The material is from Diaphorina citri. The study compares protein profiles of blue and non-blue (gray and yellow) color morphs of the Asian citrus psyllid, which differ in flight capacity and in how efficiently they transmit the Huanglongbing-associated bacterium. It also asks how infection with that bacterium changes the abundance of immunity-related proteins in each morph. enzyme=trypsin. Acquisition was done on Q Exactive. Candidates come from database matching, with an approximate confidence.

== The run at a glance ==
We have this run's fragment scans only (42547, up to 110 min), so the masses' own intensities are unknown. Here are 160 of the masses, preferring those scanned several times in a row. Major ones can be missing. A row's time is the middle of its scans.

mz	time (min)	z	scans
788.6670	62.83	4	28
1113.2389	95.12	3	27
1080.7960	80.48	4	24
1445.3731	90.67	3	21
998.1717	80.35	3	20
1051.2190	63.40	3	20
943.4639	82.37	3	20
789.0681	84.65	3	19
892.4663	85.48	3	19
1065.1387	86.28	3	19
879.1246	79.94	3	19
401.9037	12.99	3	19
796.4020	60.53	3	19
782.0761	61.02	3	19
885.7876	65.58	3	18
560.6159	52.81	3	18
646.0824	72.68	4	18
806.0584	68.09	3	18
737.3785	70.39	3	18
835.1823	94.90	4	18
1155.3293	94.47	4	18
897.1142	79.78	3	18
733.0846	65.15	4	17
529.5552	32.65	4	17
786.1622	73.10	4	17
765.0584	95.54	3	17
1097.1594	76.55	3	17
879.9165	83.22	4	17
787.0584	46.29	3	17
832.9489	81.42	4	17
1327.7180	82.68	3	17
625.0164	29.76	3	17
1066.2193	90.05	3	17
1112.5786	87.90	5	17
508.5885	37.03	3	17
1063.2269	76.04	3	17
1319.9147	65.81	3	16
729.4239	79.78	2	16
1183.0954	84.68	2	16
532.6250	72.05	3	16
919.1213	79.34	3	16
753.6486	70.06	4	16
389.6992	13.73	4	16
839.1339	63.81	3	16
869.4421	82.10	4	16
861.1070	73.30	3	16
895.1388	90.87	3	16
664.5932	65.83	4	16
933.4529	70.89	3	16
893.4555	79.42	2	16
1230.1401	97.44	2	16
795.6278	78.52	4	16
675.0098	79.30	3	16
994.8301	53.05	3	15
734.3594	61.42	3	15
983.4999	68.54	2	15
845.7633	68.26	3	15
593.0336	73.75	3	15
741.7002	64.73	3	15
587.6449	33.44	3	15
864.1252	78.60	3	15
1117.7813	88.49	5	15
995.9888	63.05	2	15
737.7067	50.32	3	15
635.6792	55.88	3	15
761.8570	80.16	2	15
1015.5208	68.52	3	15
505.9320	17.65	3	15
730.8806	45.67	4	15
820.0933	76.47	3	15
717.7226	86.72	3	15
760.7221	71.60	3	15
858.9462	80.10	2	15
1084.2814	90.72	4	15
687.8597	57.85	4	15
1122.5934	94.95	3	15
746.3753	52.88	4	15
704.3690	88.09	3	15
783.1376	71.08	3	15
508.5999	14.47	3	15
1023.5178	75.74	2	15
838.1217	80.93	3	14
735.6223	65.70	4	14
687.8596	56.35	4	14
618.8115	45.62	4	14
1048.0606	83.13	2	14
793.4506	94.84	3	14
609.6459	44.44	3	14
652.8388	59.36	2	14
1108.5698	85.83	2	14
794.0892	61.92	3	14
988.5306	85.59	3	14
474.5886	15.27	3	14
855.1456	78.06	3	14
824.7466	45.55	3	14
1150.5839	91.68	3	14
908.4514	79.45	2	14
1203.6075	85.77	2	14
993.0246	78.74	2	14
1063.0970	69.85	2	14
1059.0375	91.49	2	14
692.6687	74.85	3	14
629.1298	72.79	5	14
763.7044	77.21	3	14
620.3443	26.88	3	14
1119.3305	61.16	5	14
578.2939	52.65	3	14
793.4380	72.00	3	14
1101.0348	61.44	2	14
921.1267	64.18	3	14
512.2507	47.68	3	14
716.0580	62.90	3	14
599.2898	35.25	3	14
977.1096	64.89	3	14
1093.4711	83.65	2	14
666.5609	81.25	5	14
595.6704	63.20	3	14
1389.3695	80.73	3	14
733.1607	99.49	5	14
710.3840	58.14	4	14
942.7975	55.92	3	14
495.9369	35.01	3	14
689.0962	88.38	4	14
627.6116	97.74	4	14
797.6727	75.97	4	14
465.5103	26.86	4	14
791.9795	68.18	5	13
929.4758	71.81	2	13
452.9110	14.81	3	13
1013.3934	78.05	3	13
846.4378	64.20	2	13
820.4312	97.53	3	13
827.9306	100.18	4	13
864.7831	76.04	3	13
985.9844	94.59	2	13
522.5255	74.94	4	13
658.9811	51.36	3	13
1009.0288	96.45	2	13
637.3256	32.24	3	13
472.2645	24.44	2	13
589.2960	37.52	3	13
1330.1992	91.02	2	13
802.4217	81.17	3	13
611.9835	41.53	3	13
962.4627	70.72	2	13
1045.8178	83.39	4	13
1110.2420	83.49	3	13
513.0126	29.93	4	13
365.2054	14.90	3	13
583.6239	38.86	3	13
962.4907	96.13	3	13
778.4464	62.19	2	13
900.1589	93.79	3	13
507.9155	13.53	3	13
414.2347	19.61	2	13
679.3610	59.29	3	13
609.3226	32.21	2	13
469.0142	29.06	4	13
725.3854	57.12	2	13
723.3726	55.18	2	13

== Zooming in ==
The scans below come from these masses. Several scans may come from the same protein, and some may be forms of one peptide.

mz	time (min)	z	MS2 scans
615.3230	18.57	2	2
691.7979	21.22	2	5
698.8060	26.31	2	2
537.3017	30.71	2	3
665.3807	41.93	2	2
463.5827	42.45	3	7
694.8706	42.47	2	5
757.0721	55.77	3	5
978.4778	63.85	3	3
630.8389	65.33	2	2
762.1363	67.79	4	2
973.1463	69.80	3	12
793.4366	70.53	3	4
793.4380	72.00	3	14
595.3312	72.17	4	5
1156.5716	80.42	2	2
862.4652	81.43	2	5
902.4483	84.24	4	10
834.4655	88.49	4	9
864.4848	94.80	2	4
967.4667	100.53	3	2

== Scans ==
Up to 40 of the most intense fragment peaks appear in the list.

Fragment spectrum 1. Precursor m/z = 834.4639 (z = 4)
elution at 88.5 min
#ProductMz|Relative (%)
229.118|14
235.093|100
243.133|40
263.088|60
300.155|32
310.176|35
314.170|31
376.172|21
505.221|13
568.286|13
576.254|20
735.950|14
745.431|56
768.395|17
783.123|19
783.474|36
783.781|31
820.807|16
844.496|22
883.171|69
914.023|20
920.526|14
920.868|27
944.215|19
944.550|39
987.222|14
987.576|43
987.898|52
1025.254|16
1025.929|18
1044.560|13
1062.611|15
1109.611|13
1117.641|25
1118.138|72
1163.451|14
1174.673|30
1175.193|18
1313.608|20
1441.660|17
Match: C(mmts)LIEALDAILPPSRPTEKPLRLPLQDVYK, 0.90
Fragment annotation: 235.09: a2; 263.09: b2; 745.43: y19^3; 944.55: y25^3 iso1; 310.18: y2; 300.16: internal-ALD; 314.17: internal-IEA; 920.87: y24^3 iso1; 1117.64: y19^2; 844.50: y22^3; 376.17: b3; 576.25: b5; 944.22: y25^3; 783.12: y20^3; 820.81: y21^3; 1062.61: y28^3; 920.53: y24^3; 987.22: y26^3; 505.22: b4

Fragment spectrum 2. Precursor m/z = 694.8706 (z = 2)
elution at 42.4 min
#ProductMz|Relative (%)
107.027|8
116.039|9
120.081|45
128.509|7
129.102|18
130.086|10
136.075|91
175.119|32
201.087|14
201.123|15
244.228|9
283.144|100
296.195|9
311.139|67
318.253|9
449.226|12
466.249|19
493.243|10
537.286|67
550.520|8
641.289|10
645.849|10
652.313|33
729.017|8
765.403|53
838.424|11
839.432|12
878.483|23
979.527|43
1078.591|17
Match: FYVTIIDAPGHR, 0.99
Fragment annotation: 283.14: a2; 136.08: imm(Y); 311.14: b2; 537.29: y5; 765.40: y7; 120.08: imm(F); 979.53: y9; 652.31: y6; 175.12: y1; 878.48: y8; 466.25: y4; 1078.59: y10; 201.12: internal-VT; 449.23: y4-NH3; 493.24: b4-H2O

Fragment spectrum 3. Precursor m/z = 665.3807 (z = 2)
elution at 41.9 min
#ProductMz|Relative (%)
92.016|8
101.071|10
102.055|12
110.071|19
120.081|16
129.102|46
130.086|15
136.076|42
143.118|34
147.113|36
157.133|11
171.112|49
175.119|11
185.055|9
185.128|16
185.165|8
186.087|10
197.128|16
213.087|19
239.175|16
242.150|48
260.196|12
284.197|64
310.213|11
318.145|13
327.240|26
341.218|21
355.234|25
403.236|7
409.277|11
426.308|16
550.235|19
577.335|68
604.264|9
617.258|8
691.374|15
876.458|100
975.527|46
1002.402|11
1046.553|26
Match: LGLAVGQNPGYLK, 0.99
Fragment annotation: 876.46: y8; 577.34: y5; 284.20: b3; 171.11: b2; 242.15: internal-GLA; 129.10: y1-H2O; 975.53: y9; 136.08: imm(Y); 147.11: y1; 143.12: a2; 1046.55: y10; 327.24: a4; 355.23: b4; 341.22: internal-GLAV; 185.13: internal-LA; 691.37: y6; 130.09: y1-NH3; 318.15: internal-PGY; 260.20: y2; 157.13: internal-LA-CO; 101.07: imm(Q); 186.09: internal-GQ

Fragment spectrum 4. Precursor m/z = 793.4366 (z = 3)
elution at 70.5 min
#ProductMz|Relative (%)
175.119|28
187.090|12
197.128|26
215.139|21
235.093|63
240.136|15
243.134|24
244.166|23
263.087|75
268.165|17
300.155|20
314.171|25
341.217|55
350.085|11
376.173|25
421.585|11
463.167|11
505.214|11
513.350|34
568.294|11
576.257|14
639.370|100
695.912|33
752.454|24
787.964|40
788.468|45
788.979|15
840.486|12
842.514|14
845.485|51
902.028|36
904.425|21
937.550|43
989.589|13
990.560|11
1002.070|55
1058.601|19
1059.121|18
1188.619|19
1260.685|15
Compared with scan 1, the neutral mass is about 956.54 Da lighter. Recurring here: scan 1's b2, b3, b4 and b5. Moved by the same mass, divided by the ion's charge: scan 1's y19^2 to 639.37 (y11^2 here).
Match: C(mmts)LIEALDAILPPSRPTEKPLR, 0.99
Fragment annotation: 639.37: y11^2; 263.09: b2; 235.09: a2; 1002.07: y18^2; 845.49: y15^2; 788.47: y14^2 iso1; 937.55: y17^2; 787.96: y14^2; 902.03: y16^2; 513.35: y4; 695.91: y12^2; 175.12: y1; 376.17: b3; 314.17: internal-IEA; 752.45: y13^2; 243.13: internal-IE; 215.14: internal-IE-CO; 300.16: internal-ALD; 1058.60: y19^2; 576.26: b5; 840.49: y7; 505.21: b4

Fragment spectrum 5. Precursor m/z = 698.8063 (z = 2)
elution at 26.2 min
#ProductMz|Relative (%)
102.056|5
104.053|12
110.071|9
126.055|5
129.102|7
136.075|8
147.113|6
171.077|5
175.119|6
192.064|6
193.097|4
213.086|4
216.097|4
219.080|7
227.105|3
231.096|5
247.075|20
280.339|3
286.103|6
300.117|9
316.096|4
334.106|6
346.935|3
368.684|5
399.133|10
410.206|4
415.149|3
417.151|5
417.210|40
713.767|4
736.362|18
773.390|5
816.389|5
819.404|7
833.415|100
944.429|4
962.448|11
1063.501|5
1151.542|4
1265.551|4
Match: MDSTEPPYSE(me)AR, 0.85
Fragment annotation: 833.42: y7; 417.21: y7^2; 247.08: b2; 736.36: y6; 104.05: imm(M); 962.45: y8; 136.08: imm(Y); 219.08: a2; 334.11: b3; 175.12: y1; 368.68: y6^2; 816.39: y7-NH3; 1063.50: y9; 102.06: imm(E); 231.10: internal-TE; 213.09: internal-TE-H2O; 1265.55: y11; 316.10: b3-H2O

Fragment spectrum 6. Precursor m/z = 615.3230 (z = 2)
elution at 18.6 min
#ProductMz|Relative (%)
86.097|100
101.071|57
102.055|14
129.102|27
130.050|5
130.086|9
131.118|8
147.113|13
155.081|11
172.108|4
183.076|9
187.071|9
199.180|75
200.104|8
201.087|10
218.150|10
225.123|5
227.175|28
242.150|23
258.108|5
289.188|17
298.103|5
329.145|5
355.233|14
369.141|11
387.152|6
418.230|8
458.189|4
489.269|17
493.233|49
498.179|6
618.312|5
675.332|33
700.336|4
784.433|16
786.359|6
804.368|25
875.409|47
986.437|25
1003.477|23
Match: ILQAEGEAEAAK, 0.99
Fragment annotation: 86.10: imm(L/I); 199.18: a2; 101.07: imm(Q); 493.23: y10-H2O^2; 875.41: y9; 675.33: y7; 227.18: b2; 129.10: y1-H2O; 804.37: y8; 986.44: y10-NH3; 242.15: internal-LQ; 1003.48: y10; 489.27: y5; 289.19: y3; 102.06: imm(E); 355.23: b3; 147.11: y1; 201.09: internal-AE; 218.15: y2; 130.09: y1-NH3; 183.08: internal-AE-H2O; 187.07: internal-EG; 418.23: y4; 200.10: internal-QA; 786.36: y8-H2O; 387.15: internal-AEGE; 618.31: y6; 329.15: internal-QAE; 258.11: internal-AEG; 172.11: internal-QA-CO

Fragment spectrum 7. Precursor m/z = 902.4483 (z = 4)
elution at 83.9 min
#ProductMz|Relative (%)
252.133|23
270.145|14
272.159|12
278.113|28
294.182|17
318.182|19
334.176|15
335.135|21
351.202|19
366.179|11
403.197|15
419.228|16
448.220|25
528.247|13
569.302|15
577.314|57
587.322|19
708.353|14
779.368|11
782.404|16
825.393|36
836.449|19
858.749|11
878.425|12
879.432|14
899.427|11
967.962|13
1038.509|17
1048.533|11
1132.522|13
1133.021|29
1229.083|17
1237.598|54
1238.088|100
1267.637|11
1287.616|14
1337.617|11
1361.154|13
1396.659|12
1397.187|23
Match: IGYNPATVAFVPISGWHGDNMLEVSDKMPWFK, 0.90
Fragment annotation: 577.31: y4; 1237.60: y21^2; 825.39: y21^3; 1133.02: y19^2 iso1; 448.22: b4; 252.13: internal-PAT-H2O; 335.14: internal-GYN; 587.32: internal-PATVAF; 318.18: internal-VAF; 836.45: y6; 1229.08: y21-NH3^2; 294.18: y2; 1038.51: y8; 419.23: internal-TVAF; 334.18: b3; 708.35: y5; 270.15: internal-PAT; 1132.52: y19^2; 528.25: b5-NH3; 272.16: internal-ATV

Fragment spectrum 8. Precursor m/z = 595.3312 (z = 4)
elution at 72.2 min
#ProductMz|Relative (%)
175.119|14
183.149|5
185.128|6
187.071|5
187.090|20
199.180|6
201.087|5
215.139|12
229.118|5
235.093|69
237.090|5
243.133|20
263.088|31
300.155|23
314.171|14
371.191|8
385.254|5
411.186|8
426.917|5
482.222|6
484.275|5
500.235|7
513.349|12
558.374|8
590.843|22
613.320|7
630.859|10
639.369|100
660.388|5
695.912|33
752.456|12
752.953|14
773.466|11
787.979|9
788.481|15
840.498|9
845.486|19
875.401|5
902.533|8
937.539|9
The same neutral mass as scan 4, at another charge, but 2 min later. Recurring here: scan 4's y4, y7, y11^2, y12^2, y13^2, y14^2, y15^2 and y17^2.
Match: C(mmts)LIEALDAILPPSRPTEKPLR, 0.99
Fragment annotation: 639.37: y11^2; 235.09: a2; 695.91: y12^2; 263.09: b2; 300.16: internal-ALD; 590.84: y10^2; 243.13: internal-IE; 845.49: y15^2; 788.48: y14^2 iso1; 175.12: y1; 752.95: y13^2 iso1; 314.17: internal-IEA; 513.35: y4; 215.14: internal-IE-CO; 752.46: y13^2; 630.86: y11-NH3^2; 840.50: y7; 787.98: y14^2; 937.54: y17^2; 371.19: internal-ALDA; 185.13: internal-AL; 229.12: internal-LD; 385.25: y3; 201.09: internal-EA; 875.40: b8; 187.07: internal-DA

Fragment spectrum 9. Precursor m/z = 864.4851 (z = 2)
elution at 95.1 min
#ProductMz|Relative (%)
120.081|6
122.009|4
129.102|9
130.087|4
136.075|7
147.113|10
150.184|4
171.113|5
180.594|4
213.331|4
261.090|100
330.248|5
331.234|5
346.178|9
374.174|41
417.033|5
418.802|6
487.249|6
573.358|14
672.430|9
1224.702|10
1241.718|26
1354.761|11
Match: (ac)-AM(ox)LLNNDILVLEALK, 0.99
Fragment annotation: 261.09: b2; 374.17: b3; 1241.72: y11; 573.36: y5; 147.11: y1; 129.10: y1-H2O; 672.43: y6; 346.18: a3; 331.23: y3; 130.09: y1-NH3

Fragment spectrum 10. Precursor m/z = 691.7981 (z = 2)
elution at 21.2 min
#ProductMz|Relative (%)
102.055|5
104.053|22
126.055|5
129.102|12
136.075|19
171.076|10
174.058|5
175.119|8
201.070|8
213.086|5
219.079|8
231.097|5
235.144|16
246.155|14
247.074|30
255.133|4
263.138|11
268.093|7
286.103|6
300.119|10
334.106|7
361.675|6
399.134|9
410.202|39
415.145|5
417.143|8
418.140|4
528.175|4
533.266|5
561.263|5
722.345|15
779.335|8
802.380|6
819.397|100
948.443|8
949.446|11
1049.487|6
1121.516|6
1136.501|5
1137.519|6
Against scan 5, this peptide measures about 14.02 Da lighter. Recurring here: scan 5's b2, b3 and y1. Moved by the same mass, divided by the ion's charge: that scan's y6 to 722.35, y6^2 to 361.68, y7 to 819.40, y7^2 to 410.20, y8 to 948.44.
Match: MDSTEPPYSEAR, 0.99
Fragment annotation: 819.40: y7; 410.20: y7^2; 247.07: b2; 104.05: imm(M); 136.08: imm(Y); 722.35: y6; 246.16: y2; 417.14: b4-H2O; 948.44: y8; 219.08: a2; 175.12: y1; 334.11: b3; 1049.49: y9; 361.68: y6^2; 231.10: internal-TE; 102.06: imm(E); 213.09: internal-TE-H2O

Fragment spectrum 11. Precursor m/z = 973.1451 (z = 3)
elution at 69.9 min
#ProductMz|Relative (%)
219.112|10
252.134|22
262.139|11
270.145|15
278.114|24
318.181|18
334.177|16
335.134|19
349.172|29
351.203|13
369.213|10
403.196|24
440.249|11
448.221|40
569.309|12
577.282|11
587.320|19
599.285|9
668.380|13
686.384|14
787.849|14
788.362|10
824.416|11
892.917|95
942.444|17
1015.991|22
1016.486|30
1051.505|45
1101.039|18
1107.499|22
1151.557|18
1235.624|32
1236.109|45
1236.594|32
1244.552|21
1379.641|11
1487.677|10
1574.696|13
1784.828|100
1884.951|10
Compared with scan 7, this peptide measures about 689.35 Da lighter. The peaks in common include scan 7's b3 and b4. Shifted by that mass, divided by the ion's charge: scan 7's y19^2 to 787.85 (y14^2 here), y21^2 to 892.92 (y16^2 here).
Match: IGYNPATVAFVPISGWHGDNMLEVSDK, 0.99
Fragment annotation: 1784.83: y16; 892.92: y16^2; 1051.51: y19^2; 448.22: b4; 1235.62: y23^2; 1016.49: y18^2 iso1; 349.17: y3; 278.11: internal-YN; 1015.99: y18^2; 252.13: internal-PAT-H2O; 1107.50: y10; 1244.55: y11; 335.13: internal-GYN; 587.32: internal-PATVAF; 1151.56: y21^2; 1101.04: y20^2; 318.18: internal-VAF; 942.44: y17^2; 334.18: b3; 270.15: internal-PAT; 787.85: y14^2; 1574.70: y14; 577.28: y5; 262.14: y2; 440.25: internal-PATVA; 369.21: internal-PATV; 1487.68: y13; 219.11: internal-AF; 599.29: b6-NH3

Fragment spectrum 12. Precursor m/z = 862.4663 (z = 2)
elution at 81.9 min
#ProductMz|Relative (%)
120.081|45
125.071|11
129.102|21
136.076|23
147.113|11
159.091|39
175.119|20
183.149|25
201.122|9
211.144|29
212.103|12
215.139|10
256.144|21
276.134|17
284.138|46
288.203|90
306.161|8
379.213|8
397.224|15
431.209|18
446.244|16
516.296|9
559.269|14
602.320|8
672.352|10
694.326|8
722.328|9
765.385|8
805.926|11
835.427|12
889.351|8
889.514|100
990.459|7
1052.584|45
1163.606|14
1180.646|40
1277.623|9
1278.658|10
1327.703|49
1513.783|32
Match: LPWFQYPIIYDIR, 0.99
Fragment annotation: 889.51: y7; 288.20: y2; 1327.70: y10; 284.14: internal-PW; 1052.58: y8; 120.08: imm(F); 1180.65: y9; 159.09: imm(W); 1513.78: y11; 211.14: b2; 183.15: a2; 136.08: imm(Y); 256.14: internal-PW-CO; 175.12: y1; 431.21: internal-PWF; 276.13: internal-FQ; 397.22: b3; 1163.61: y9-NH3; 559.27: internal-PWFQ; 835.43: b6; 805.93: y12^2; 672.35: b5; 722.33: internal-PWFQY; 602.32: internal-PIIYD; 379.21: b3-H2O

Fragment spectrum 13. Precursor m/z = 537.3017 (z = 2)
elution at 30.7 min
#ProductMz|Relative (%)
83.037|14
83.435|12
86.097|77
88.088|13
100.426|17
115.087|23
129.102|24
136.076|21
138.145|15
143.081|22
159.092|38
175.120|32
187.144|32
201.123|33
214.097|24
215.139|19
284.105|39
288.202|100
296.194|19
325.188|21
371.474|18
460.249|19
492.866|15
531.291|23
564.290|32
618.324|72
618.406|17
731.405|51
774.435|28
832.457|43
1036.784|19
Match: AAVTLSAGDIR, 0.99
Fragment annotation: 288.20: y2; 86.10: imm(L/I); 618.32: y6; 731.41: y7; 832.46: y8; 201.12: internal-VT; 187.14: internal-TL-CO; 175.12: y1; 531.29: y5; 115.09: a2; 143.08: b2; 325.19: b4-H2O; 215.14: internal-TL; 460.25: y4

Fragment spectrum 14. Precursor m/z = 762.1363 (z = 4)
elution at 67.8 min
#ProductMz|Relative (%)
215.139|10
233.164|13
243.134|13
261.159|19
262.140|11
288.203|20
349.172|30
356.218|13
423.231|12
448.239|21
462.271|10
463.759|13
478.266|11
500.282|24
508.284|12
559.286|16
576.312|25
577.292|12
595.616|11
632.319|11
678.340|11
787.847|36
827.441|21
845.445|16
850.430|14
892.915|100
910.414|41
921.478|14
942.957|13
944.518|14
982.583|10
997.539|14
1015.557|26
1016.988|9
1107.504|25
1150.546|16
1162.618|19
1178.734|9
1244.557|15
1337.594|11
Relative to scan 11, the neutral mass is about 128.10 Da heavier. Shared peaks include that scan's y2, y3, y10, y11, y14^2 and y16^2. Moved by the same mass: scan 11's b3 to 462.27 (b4 here), b4 to 576.31 (b5 here).
Match: KIGYNPATVAFVPISGWHGDNMLEVSDK, 0.99
Fragment annotation: 892.92: y16^2; 787.85: y14^2; 349.17: y3; 1015.56: b10; 1107.50: y10; 576.31: b5; 827.44: b8-H2O; 448.24: y4; 1162.62: b11; 559.29: b5-NH3; 845.45: b8; 1244.56: y11; 997.54: b10-H2O; 944.52: b9; 463.76: b9-H2O^2; 243.13: internal-LE; 423.23: b8^2; 508.28: b10^2; 678.34: internal-PISGWH; 595.62: y16^3; 262.14: y2; 215.14: internal-LE-CO; 462.27: b4

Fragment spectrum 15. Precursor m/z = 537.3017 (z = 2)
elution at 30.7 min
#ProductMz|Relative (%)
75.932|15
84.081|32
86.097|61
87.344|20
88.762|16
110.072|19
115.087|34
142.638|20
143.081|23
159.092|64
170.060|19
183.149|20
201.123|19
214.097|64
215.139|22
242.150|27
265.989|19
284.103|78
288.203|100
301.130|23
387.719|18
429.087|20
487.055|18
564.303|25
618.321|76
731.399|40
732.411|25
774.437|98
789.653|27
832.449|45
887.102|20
The same precursor as scan 13 and at about the same time. Shared peaks include that scan's b2, y2, y6, y7 and y8.
Match: AAVTLSAGDIR, 0.99
Fragment annotation: 288.20: y2; 618.32: y6; 86.10: imm(L/I); 832.45: y8; 731.40: y7; 115.09: a2; 242.15: b3; 143.08: b2

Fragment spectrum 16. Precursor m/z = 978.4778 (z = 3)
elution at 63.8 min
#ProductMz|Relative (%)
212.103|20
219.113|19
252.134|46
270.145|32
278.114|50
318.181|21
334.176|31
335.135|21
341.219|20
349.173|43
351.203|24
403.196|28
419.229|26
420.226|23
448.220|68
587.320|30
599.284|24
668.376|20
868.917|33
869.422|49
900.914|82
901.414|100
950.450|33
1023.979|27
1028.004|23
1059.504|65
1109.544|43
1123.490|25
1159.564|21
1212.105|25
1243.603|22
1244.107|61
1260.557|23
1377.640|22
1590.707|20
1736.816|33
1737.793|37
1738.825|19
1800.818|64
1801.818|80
Relative to scan 11, the neutral mass is about 16.00 Da heavier. Shared peaks include scan 11's b3, b4 and y3. Moved by the same mass, divided by the ion's charge: scan 11's y10 to 1123.49, y11 to 1260.56, y16 to 1800.82, y16^2 to 900.91, y17^2 to 950.45.
Match: IGYNPATVAFVPISGWHGDNM(ox)LEVSDK, 0.90
Fragment annotation: 901.41: y16^2 iso1; 900.91: y16^2; 1801.82: y16 iso1; 448.22: b4; 1059.50: y19^2; 1800.82: y16; 1244.11: b23^2 iso1; 869.42: y16-CH4SO^2 iso1; 252.13: internal-PAT-H2O; 349.17: y3; 868.92: y16-CH4SO^2; 950.45: y17^2; 270.15: internal-PAT; 334.18: b3; 587.32: internal-PATVAF; 1023.98: y18^2; 419.23: internal-TVAF; 1123.49: y10; 599.28: b6-NH3; 1260.56: y11; 420.23: a4; 1243.60: b23^2; 318.18: internal-VAF; 335.14: internal-GYN; 1159.56: y21^2

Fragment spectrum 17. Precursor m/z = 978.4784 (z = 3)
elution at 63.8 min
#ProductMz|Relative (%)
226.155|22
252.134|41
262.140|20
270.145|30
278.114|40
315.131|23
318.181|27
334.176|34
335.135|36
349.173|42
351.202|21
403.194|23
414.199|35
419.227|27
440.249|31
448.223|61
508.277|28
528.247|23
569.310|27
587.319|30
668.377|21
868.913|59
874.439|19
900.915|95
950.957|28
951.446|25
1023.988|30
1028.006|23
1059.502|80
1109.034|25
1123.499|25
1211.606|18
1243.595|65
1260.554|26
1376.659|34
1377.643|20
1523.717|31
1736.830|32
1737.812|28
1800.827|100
Same precursor as scan 16 and at about the same time. Shared peaks include scan 16's b23^2, y3, y10, y11, y16, y16^2, y18^2 and y19^2.
Match: IGYNPATVAFVPISGWHGDNM(ox)LEVSDK, 0.90
Fragment annotation: 1800.83: y16; 900.92: y16^2; 1059.50: y19^2; 1243.60: b23^2; 448.22: b4; 868.91: y16-CH4SO^2; 349.17: y3; 252.13: internal-PAT-H2O; 278.11: internal-YN; 335.14: internal-GYN; 334.18: b3; 1736.83: y16-CH4SO; 440.25: internal-PATVA; 1023.99: y18^2; 587.32: internal-PATVAF; 270.15: internal-PAT; 318.18: internal-VAF; 419.23: internal-TVAF; 1260.55: y11; 1109.03: y20^2; 951.45: y8; 1123.50: y10; 528.25: b5-NH3; 262.14: y2

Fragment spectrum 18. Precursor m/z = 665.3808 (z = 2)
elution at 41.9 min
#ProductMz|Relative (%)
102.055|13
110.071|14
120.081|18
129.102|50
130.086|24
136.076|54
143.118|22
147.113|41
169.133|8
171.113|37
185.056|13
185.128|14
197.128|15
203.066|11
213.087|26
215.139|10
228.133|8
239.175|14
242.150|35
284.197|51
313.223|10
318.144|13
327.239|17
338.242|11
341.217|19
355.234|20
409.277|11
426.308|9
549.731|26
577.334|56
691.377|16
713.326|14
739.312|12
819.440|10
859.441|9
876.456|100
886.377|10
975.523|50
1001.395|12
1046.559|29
The same precursor as scan 3 and at about the same time. The peaks in common include that scan's b3, b4, y1, y5, y6, y8, y9 and y10.
Match: LGLAVGQNPGYLK, 0.99
Fragment annotation: 876.46: y8; 577.33: y5; 136.08: imm(Y); 284.20: b3; 129.10: y1-H2O; 975.52: y9; 147.11: y1; 171.11: b2; 242.15: internal-GLA; 1046.56: y10; 130.09: y1-NH3; 143.12: a2; 355.23: b4; 341.22: internal-GLAV; 327.24: a4; 691.38: y6; 185.13: internal-LA; 318.14: internal-PGY; 819.44: y7; 228.13: internal-AVG

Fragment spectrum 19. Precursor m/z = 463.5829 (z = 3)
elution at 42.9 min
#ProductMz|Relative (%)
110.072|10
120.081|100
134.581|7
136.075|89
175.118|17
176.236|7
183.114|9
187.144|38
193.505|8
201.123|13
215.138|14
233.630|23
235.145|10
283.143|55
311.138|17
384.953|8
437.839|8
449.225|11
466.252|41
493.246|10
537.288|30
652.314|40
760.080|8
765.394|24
Same neutral mass as scan 2, at another charge and at about the same time. Shared peaks include scan 2's b2, y1, y4, y5, y6 and y7.
Match: FYVTIIDAPGHR, 0.99
Fragment annotation: 120.08: imm(F); 136.08: imm(Y); 283.14: a2; 466.25: y4; 652.31: y6; 187.14: internal-TI-CO; 537.29: y5; 765.39: y7; 233.63: y4^2; 175.12: y1; 311.14: b2; 215.14: internal-TI; 201.12: internal-VT; 449.23: y4-NH3; 110.07: imm(H); 493.25: b4-H2O; 183.11: internal-VT-H2O

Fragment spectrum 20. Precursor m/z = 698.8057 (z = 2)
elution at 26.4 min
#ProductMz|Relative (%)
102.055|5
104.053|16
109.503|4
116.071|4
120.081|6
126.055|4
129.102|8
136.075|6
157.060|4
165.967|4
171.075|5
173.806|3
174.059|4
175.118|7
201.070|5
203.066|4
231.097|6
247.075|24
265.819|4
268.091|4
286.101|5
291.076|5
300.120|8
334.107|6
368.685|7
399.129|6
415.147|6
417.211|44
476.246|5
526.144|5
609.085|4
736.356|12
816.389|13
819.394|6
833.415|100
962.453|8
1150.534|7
Same precursor as scan 5 and at about the same time. The peaks in common include that scan's b2, b3, y1, y6, y6^2, y7, y7^2 and y8.
Match: MDSTEPPYSE(me)AR, 0.85
Fragment annotation: 833.42: y7; 417.21: y7^2; 247.08: b2; 104.05: imm(M); 816.39: y7-NH3; 736.36: y6; 962.45: y8; 175.12: y1; 368.69: y6^2; 1150.53: y10; 136.08: imm(Y); 231.10: internal-TE; 334.11: b3; 102.06: imm(E); 476.25: y4; 203.07: internal-DS

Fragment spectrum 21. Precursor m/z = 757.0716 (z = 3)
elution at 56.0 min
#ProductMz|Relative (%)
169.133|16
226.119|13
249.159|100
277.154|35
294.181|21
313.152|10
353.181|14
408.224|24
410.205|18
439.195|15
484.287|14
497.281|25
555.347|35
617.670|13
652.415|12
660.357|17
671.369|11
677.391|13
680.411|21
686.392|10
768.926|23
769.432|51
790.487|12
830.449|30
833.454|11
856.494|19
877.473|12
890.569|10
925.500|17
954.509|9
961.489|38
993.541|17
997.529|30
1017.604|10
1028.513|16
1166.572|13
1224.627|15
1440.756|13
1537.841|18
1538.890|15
Match: YLSGPSGAPVGEHQVLGLVNFK, 0.90
Fragment annotation: 249.16: a2; 277.15: b2; 408.22: y3; 768.93: y14^2; 294.18: y2; 410.21: internal-PSGAP; 226.12: internal-GAP; 677.39: y6; 790.49: y7; 313.15: internal-PSGA; 1017.60: y9

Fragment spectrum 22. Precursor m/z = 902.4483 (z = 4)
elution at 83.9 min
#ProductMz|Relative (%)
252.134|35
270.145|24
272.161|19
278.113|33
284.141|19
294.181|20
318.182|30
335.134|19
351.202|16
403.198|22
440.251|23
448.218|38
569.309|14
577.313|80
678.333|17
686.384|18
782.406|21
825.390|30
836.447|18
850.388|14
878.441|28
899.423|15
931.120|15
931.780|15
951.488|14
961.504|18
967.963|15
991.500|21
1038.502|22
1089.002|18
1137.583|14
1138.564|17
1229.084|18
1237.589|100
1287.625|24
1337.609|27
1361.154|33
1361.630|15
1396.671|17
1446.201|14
The same precursor as scan 7 and at about the same time. The peaks in common include scan 7's b4, y2, y4, y6, y8, y21^2 and y21^3.
Match: IGYNPATVAFVPISGWHGDNMLEVSDKMPWFK, 0.90
Fragment annotation: 1237.59: y21^2; 577.31: y4; 448.22: b4; 252.13: internal-PAT-H2O; 278.11: internal-YN; 825.39: y21^3; 318.18: internal-VAF; 270.15: internal-PAT; 440.25: internal-PATVA; 1038.50: y8; 294.18: y2; 335.13: internal-GYN; 284.14: internal-PW; 272.16: internal-ATV; 1089.00: y18^2; 836.45: y6; 1229.08: y21-NH3^2; 678.33: internal-PISGWH; 931.12: y24^3; 1137.58: y9; 951.49: y7

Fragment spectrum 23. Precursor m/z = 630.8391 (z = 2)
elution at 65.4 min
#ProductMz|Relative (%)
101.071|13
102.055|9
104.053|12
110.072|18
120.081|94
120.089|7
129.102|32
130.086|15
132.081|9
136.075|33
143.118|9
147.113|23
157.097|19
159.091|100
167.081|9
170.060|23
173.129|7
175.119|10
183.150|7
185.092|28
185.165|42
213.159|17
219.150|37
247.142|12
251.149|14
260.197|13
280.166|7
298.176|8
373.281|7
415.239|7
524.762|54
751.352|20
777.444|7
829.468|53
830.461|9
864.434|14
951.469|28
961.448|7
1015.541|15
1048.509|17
Match: VLPSIC(mmts)NEVLK, 0.99
Fragment annotation: 524.76: y9^2; 185.17: a2; 129.10: y1-H2O; 951.47: y8; 147.11: y1; 751.35: y6; 1048.51: y9; 213.16: b2; 130.09: y1-NH3; 864.43: y7; 260.20: y2; 102.06: imm(E); 298.18: internal-LPS; 280.17: internal-LPS-H2O

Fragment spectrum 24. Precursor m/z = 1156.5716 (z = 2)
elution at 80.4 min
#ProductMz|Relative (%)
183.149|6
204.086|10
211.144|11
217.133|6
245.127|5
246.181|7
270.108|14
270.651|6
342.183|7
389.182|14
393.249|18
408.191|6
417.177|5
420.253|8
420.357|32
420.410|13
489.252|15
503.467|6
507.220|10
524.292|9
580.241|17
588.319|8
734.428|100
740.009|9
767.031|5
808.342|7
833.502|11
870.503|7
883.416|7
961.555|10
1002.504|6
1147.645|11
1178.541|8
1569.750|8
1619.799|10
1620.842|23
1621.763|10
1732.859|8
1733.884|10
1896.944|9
Match: no confident match

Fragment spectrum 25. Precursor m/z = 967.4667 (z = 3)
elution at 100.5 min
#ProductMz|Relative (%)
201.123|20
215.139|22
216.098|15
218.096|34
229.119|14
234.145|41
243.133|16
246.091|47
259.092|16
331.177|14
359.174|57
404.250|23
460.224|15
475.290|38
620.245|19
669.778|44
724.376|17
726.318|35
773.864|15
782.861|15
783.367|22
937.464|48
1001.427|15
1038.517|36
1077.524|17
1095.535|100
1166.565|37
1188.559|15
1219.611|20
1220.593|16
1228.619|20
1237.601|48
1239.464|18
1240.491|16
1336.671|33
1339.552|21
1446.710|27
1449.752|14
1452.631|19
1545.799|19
Match: NMITGTSQADC(mmts)AVLIVAAGTGEFEAGISK, 0.99
Fragment annotation: 1095.54: y11; 359.17: b3; 1237.60: y13; 937.46: y9; 246.09: b2; 234.15: y2; 475.29: y5; 1166.57: y12; 1038.52: y10; 218.10: a2; 1336.67: y14; 404.25: y4; 215.14: internal-IT; 1219.61: y13-H2O; 201.12: internal-IS; 1545.80: y16-NH3; 1239.46: b12; 1077.52: y11-H2O; 1220.59: y13-NH3; 1001.43: b10-H2O; 216.10: internal-SQ; 460.22: b4; 1449.75: y15; 331.18: a3

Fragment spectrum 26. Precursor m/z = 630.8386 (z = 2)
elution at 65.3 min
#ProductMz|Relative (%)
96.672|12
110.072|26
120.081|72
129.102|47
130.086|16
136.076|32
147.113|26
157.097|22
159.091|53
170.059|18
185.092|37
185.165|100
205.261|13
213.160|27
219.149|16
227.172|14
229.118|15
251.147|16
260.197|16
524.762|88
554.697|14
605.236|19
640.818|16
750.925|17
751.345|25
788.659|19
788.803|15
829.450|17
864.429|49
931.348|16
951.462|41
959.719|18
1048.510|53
Same precursor as scan 23 and at about the same time. Recurring here: scan 23's b2, y1, y2, y6, y7, y8, y9 and y9^2.
Match: VLPSIC(mmts)NEVLK, 0.99
Fragment annotation: 185.17: a2; 524.76: y9^2; 1048.51: y9; 864.43: y7; 129.10: y1-H2O; 951.46: y8; 185.09: internal-PS; 213.16: b2; 147.11: y1; 751.35: y6; 157.10: internal-PS-CO; 130.09: y1-NH3; 260.20: y2; 229.12: internal-EV

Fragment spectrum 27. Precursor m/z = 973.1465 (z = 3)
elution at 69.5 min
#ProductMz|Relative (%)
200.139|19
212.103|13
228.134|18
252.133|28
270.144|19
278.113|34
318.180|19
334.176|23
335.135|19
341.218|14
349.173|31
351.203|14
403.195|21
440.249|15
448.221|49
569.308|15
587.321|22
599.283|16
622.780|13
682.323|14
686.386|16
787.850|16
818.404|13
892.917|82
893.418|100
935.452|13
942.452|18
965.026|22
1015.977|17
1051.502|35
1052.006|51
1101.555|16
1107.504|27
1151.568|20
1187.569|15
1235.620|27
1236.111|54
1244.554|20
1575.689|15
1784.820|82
The same precursor as scan 11 and at about the same time. Recurring here: that scan's y11, y14^2, y16, y16^2, y17^2, y18^2, y19^2 and y21^2.
Match: IGYNPATVAFVPISGWHGDNMLEVSDK, 0.99
Fragment annotation: 893.42: y16^2 iso1; 892.92: y16^2; 1784.82: y16; 1236.11: b23^2 iso1; 1052.01: y19^2 iso1; 448.22: b4; 1051.50: y19^2; 278.11: internal-YN; 349.17: y3; 252.13: internal-PAT-H2O; 1107.50: y10; 1235.62: b23^2; 334.18: b3; 587.32: internal-PATVAF; 1151.57: y21^2; 1244.55: y11; 270.14: internal-PAT; 318.18: internal-VAF; 335.14: internal-GYN; 942.45: y17^2; 1015.98: y18^2; 787.85: y14^2; 599.28: b6-NH3; 440.25: internal-PATVA; 212.10: internal-NP; 935.45: y8; 622.78: y11^2

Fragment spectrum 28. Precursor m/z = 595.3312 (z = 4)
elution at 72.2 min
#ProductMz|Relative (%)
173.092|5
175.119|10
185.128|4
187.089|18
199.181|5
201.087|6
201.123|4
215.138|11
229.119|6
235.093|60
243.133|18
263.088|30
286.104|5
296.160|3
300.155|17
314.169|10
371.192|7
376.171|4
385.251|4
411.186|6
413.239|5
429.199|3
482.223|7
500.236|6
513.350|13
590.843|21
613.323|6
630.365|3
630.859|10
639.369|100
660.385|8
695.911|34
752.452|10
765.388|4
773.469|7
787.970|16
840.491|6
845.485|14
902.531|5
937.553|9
Same precursor as scan 8 and at about the same time. Shared peaks include scan 8's y7, y10^2, y11^2, y12^2, y13^2, y14^2, y15^2 and y17^2.
Match: C(mmts)LIEALDAILPPSRPTEKPLR, 0.99
Fragment annotation: 639.37: y11^2; 235.09: a2; 695.91: y12^2; 263.09: b2; 590.84: y10^2; 243.13: internal-IE; 300.16: internal-ALD; 787.97: y14^2; 845.49: y15^2; 513.35: y4; 215.14: internal-IE-CO; 175.12: y1; 314.17: internal-IEA; 752.45: y13^2; 630.86: y11-NH3^2; 937.55: y17^2; 371.19: internal-ALDA; 840.49: y7; 201.09: internal-EA; 229.12: internal-LD; 173.09: internal-EA-CO; 413.24: internal-LDAI; 385.25: y3; 376.17: b3; 185.13: internal-AL; 201.12: internal-LD-CO; 630.37: y11-H2O^2; 429.20: internal-EALD; 296.16: internal-IEA-H2O

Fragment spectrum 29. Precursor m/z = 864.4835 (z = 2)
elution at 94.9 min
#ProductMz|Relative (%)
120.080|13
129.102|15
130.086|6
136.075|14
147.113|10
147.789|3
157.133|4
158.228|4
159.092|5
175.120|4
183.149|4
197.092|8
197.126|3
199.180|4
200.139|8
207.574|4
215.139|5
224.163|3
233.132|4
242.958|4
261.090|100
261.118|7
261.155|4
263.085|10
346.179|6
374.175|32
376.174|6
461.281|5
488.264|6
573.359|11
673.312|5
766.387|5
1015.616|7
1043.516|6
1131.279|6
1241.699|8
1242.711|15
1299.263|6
The same precursor as scan 9 and at about the same time. The peaks in common include that scan's b2, b3, y1, y5 and y11.
Match: (ac)-AM(ox)LLNNDILVLEALK, 0.90
Fragment annotation: 261.09: b2; 374.18: b3; 129.10: y1-H2O; 573.36: y5; 147.11: y1; 1241.70: y11; 197.09: b2-CH4SO; 130.09: y1-NH3; 346.18: a3

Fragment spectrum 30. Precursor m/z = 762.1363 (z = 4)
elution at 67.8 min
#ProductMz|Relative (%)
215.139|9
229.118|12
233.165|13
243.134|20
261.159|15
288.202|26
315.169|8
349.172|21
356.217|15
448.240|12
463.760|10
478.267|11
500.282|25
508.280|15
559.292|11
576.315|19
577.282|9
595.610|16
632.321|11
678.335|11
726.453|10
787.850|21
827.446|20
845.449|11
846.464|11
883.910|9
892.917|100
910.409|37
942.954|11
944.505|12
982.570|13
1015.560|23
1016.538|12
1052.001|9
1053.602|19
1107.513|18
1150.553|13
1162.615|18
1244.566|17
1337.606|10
Same precursor as scan 14 and at about the same time. Recurring here: that scan's b11, y3, y4, y10, y11, y14^2, y16^2 and y16^3.
Match: KIGYNPATVAFVPISGWHGDNMLEVSDK, 0.90
Fragment annotation: 892.92: y16^2; 1015.56: b10; 787.85: y14^2; 349.17: y3; 827.45: b8-H2O; 576.32: b5; 1162.62: b11; 1107.51: y10; 1244.57: y11; 595.61: y16^3; 508.28: b10^2; 944.51: b9; 229.12: internal-EV; 448.24: y4; 845.45: b8; 559.29: b5-NH3; 678.34: internal-PISGWH; 463.76: b9-H2O^2; 577.28: y5; 883.91: y16-H2O^2
Likely also present: LELIAQQIIPDIR (2+, m/z 761.45): 243.13: b2; 288.20: y2; 356.22: b3; 500.28: y4; 726.45: y6; 982.57: y8; 1053.60: y9

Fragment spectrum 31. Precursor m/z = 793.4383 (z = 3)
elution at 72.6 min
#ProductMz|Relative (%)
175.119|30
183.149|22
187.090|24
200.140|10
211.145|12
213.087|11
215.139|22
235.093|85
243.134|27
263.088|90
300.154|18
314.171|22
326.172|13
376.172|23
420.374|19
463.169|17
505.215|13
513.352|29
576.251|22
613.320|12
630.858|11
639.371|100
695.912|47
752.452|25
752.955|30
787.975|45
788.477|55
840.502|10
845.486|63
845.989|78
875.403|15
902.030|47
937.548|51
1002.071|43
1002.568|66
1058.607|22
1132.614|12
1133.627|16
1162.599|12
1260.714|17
Same neutral mass as scan 8, in a different charge state and at about the same time. The peaks in common include scan 8's y4, y7, y11^2, y12^2, y13^2, y14^2, y15^2 and y17^2.
Match: C(mmts)LIEALDAILPPSRPTEKPLR, 0.99
Fragment annotation: 639.37: y11^2; 263.09: b2; 235.09: a2; 845.99: y15^2 iso1; 1002.57: y18^2 iso1; 845.49: y15^2; 788.48: y14^2 iso1; 937.55: y17^2; 902.03: y16^2; 695.91: y12^2; 787.98: y14^2; 1002.07: y18^2; 752.96: y13^2 iso1; 175.12: y1; 513.35: y4; 243.13: internal-IE; 752.45: y13^2; 376.17: b3; 215.14: internal-IE-CO; 576.25: b5; 314.17: internal-IEA; 183.15: internal-LP-CO; 1058.61: y19^2; 300.15: internal-ALD; 1260.71: y11-NH3; 875.40: b8; 505.22: b4; 211.15: internal-LP; 630.86: y11-NH3^2; 840.50: y7

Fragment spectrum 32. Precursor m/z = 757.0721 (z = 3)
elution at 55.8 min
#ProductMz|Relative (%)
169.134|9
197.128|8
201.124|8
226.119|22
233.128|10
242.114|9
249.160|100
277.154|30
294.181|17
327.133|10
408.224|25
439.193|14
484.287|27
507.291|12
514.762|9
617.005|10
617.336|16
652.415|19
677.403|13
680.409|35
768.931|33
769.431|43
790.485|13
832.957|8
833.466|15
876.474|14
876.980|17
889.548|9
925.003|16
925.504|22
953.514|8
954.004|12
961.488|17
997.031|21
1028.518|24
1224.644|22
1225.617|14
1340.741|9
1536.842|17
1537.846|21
The same precursor as scan 21 and at about the same time. Recurring here: scan 21's b2, y2, y3, y6, y7 and y14^2.
Match: YLSGPSGAPVGEHQVLGLVNFK, 0.99
Fragment annotation: 249.16: a2; 769.43: y14^2 iso1; 768.93: y14^2; 277.15: b2; 408.22: y3; 226.12: internal-GAP; 925.50: y18^2 iso1; 1537.85: y14 iso1; 997.03: y20^2; 294.18: y2; 876.98: y17^2 iso1; 1536.84: y14; 925.00: y18^2; 833.47: y16^2 iso1; 876.47: y17^2; 790.49: y7; 677.40: y6; 507.29: y4; 169.13: internal-PV-CO; 242.11: internal-SGP; 1340.74: y12; 889.55: y8; 953.51: y19^2; 197.13: internal-PV; 832.96: y16^2; 201.12: internal-LS

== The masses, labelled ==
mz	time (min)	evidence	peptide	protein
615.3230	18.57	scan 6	ILQAEGEAEAAK	Prohibitin (A0A1S3D3S4)
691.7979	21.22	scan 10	MDSTEPPYSEAR	Elongation factor 1-alpha (A0A1S3DCE5)
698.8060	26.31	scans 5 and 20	MDSTEPPYSE(me)AR	Elongation factor 1-alpha (A0A1S3DCE5)
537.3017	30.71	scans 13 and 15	AAVTLSAGDIR	Chorion class high-cysteine HCB protein 13-like (A0A1S3CYF9)
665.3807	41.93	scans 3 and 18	LGLAVGQNPGYLK	Prohibitin (A0A1S3D3S4)
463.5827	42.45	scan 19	FYVTIIDAPGHR	Elongation factor 1-alpha (A0A1S3DCE5)
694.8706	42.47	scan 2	FYVTIIDAPGHR	Elongation factor 1-alpha (A0A1S3DCE5)
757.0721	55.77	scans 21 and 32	YLSGPSGAPVGEHQVLGLVNFK	Chorion class high-cysteine HCB protein 13-like (A0A1S3CYF9)
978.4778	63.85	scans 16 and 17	IGYNPATVAFVPISGWHGDNM(ox)LEVSDK	Elongation factor 1-alpha (A0A1S3DCE5)
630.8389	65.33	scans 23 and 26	VLPSIC(mmts)NEVLK	Prohibitin (A0A1S3D3S4)
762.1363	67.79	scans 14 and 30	KIGYNPATVAFVPISGWHGDNMLEVSDK	Elongation factor 1-alpha (A0A1S3DCE5)
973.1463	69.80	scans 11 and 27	IGYNPATVAFVPISGWHGDNMLEVSDK	Elongation factor 1-alpha (A0A1S3DCE5)
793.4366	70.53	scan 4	C(mmts)LIEALDAILPPSRPTEKPLR	Elongation factor 1-alpha (A0A1S3DCE5)
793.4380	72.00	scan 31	C(mmts)LIEALDAILPPSRPTEKPLR	Elongation factor 1-alpha (A0A1S3DCE5)
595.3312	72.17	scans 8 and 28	C(mmts)LIEALDAILPPSRPTEKPLR	Elongation factor 1-alpha (A0A1S3DCE5)
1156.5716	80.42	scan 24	no label	-
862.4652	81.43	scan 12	LPWFQYPIIYDIR	Prohibitin (A0A1S3D3S4)
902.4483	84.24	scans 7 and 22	IGYNPATVAFVPISGWHGDNMLEVSDKMPWFK	Elongation factor 1-alpha (A0A1S3DCE5)
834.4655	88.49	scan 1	C(mmts)LIEALDAILPPSRPTEKPLRLPLQDVYK	Elongation factor 1-alpha (A0A1S3DCE5)
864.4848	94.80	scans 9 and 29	(ac)-AM(ox)LLNNDILVLEALK	Chorion class high-cysteine HCB protein 13-like (A0A1S3CYF9)
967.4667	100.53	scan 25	NMITGTSQADC(mmts)AVLIVAAGTGEFEAGISK	Elongation factor 1-alpha (A0A1S3DCE5)

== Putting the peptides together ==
- Scans 1, 2, 4, 5, 7, 8, 10, 11, 14, 16, 17, 19, 20, 22, 25, 27, 28, 30 and 31: 8 peptides of Elongation factor 1-alpha (LOC103514985, A0A1S3DCE5). These scans cover residues 85-96, 101-129, 155-166, 180-212 and 227-255 of its 462 residues.
- Scans 3, 6, 12, 18, 23 and 26: 4 peptides of Prohibitin (LOC103510840, A0A1S3D3S4). These scans cover residues 72-84, 132-142, 225-236 and 238-250 of its 265 residues.
- Scans 9, 13, 15, 21, 29 and 32: 3 peptides of Chorion class high-cysteine HCB protein 13-like (LOC103507681, A0A1S3CYF9). These scans cover residues 2-49 of its 104 residues.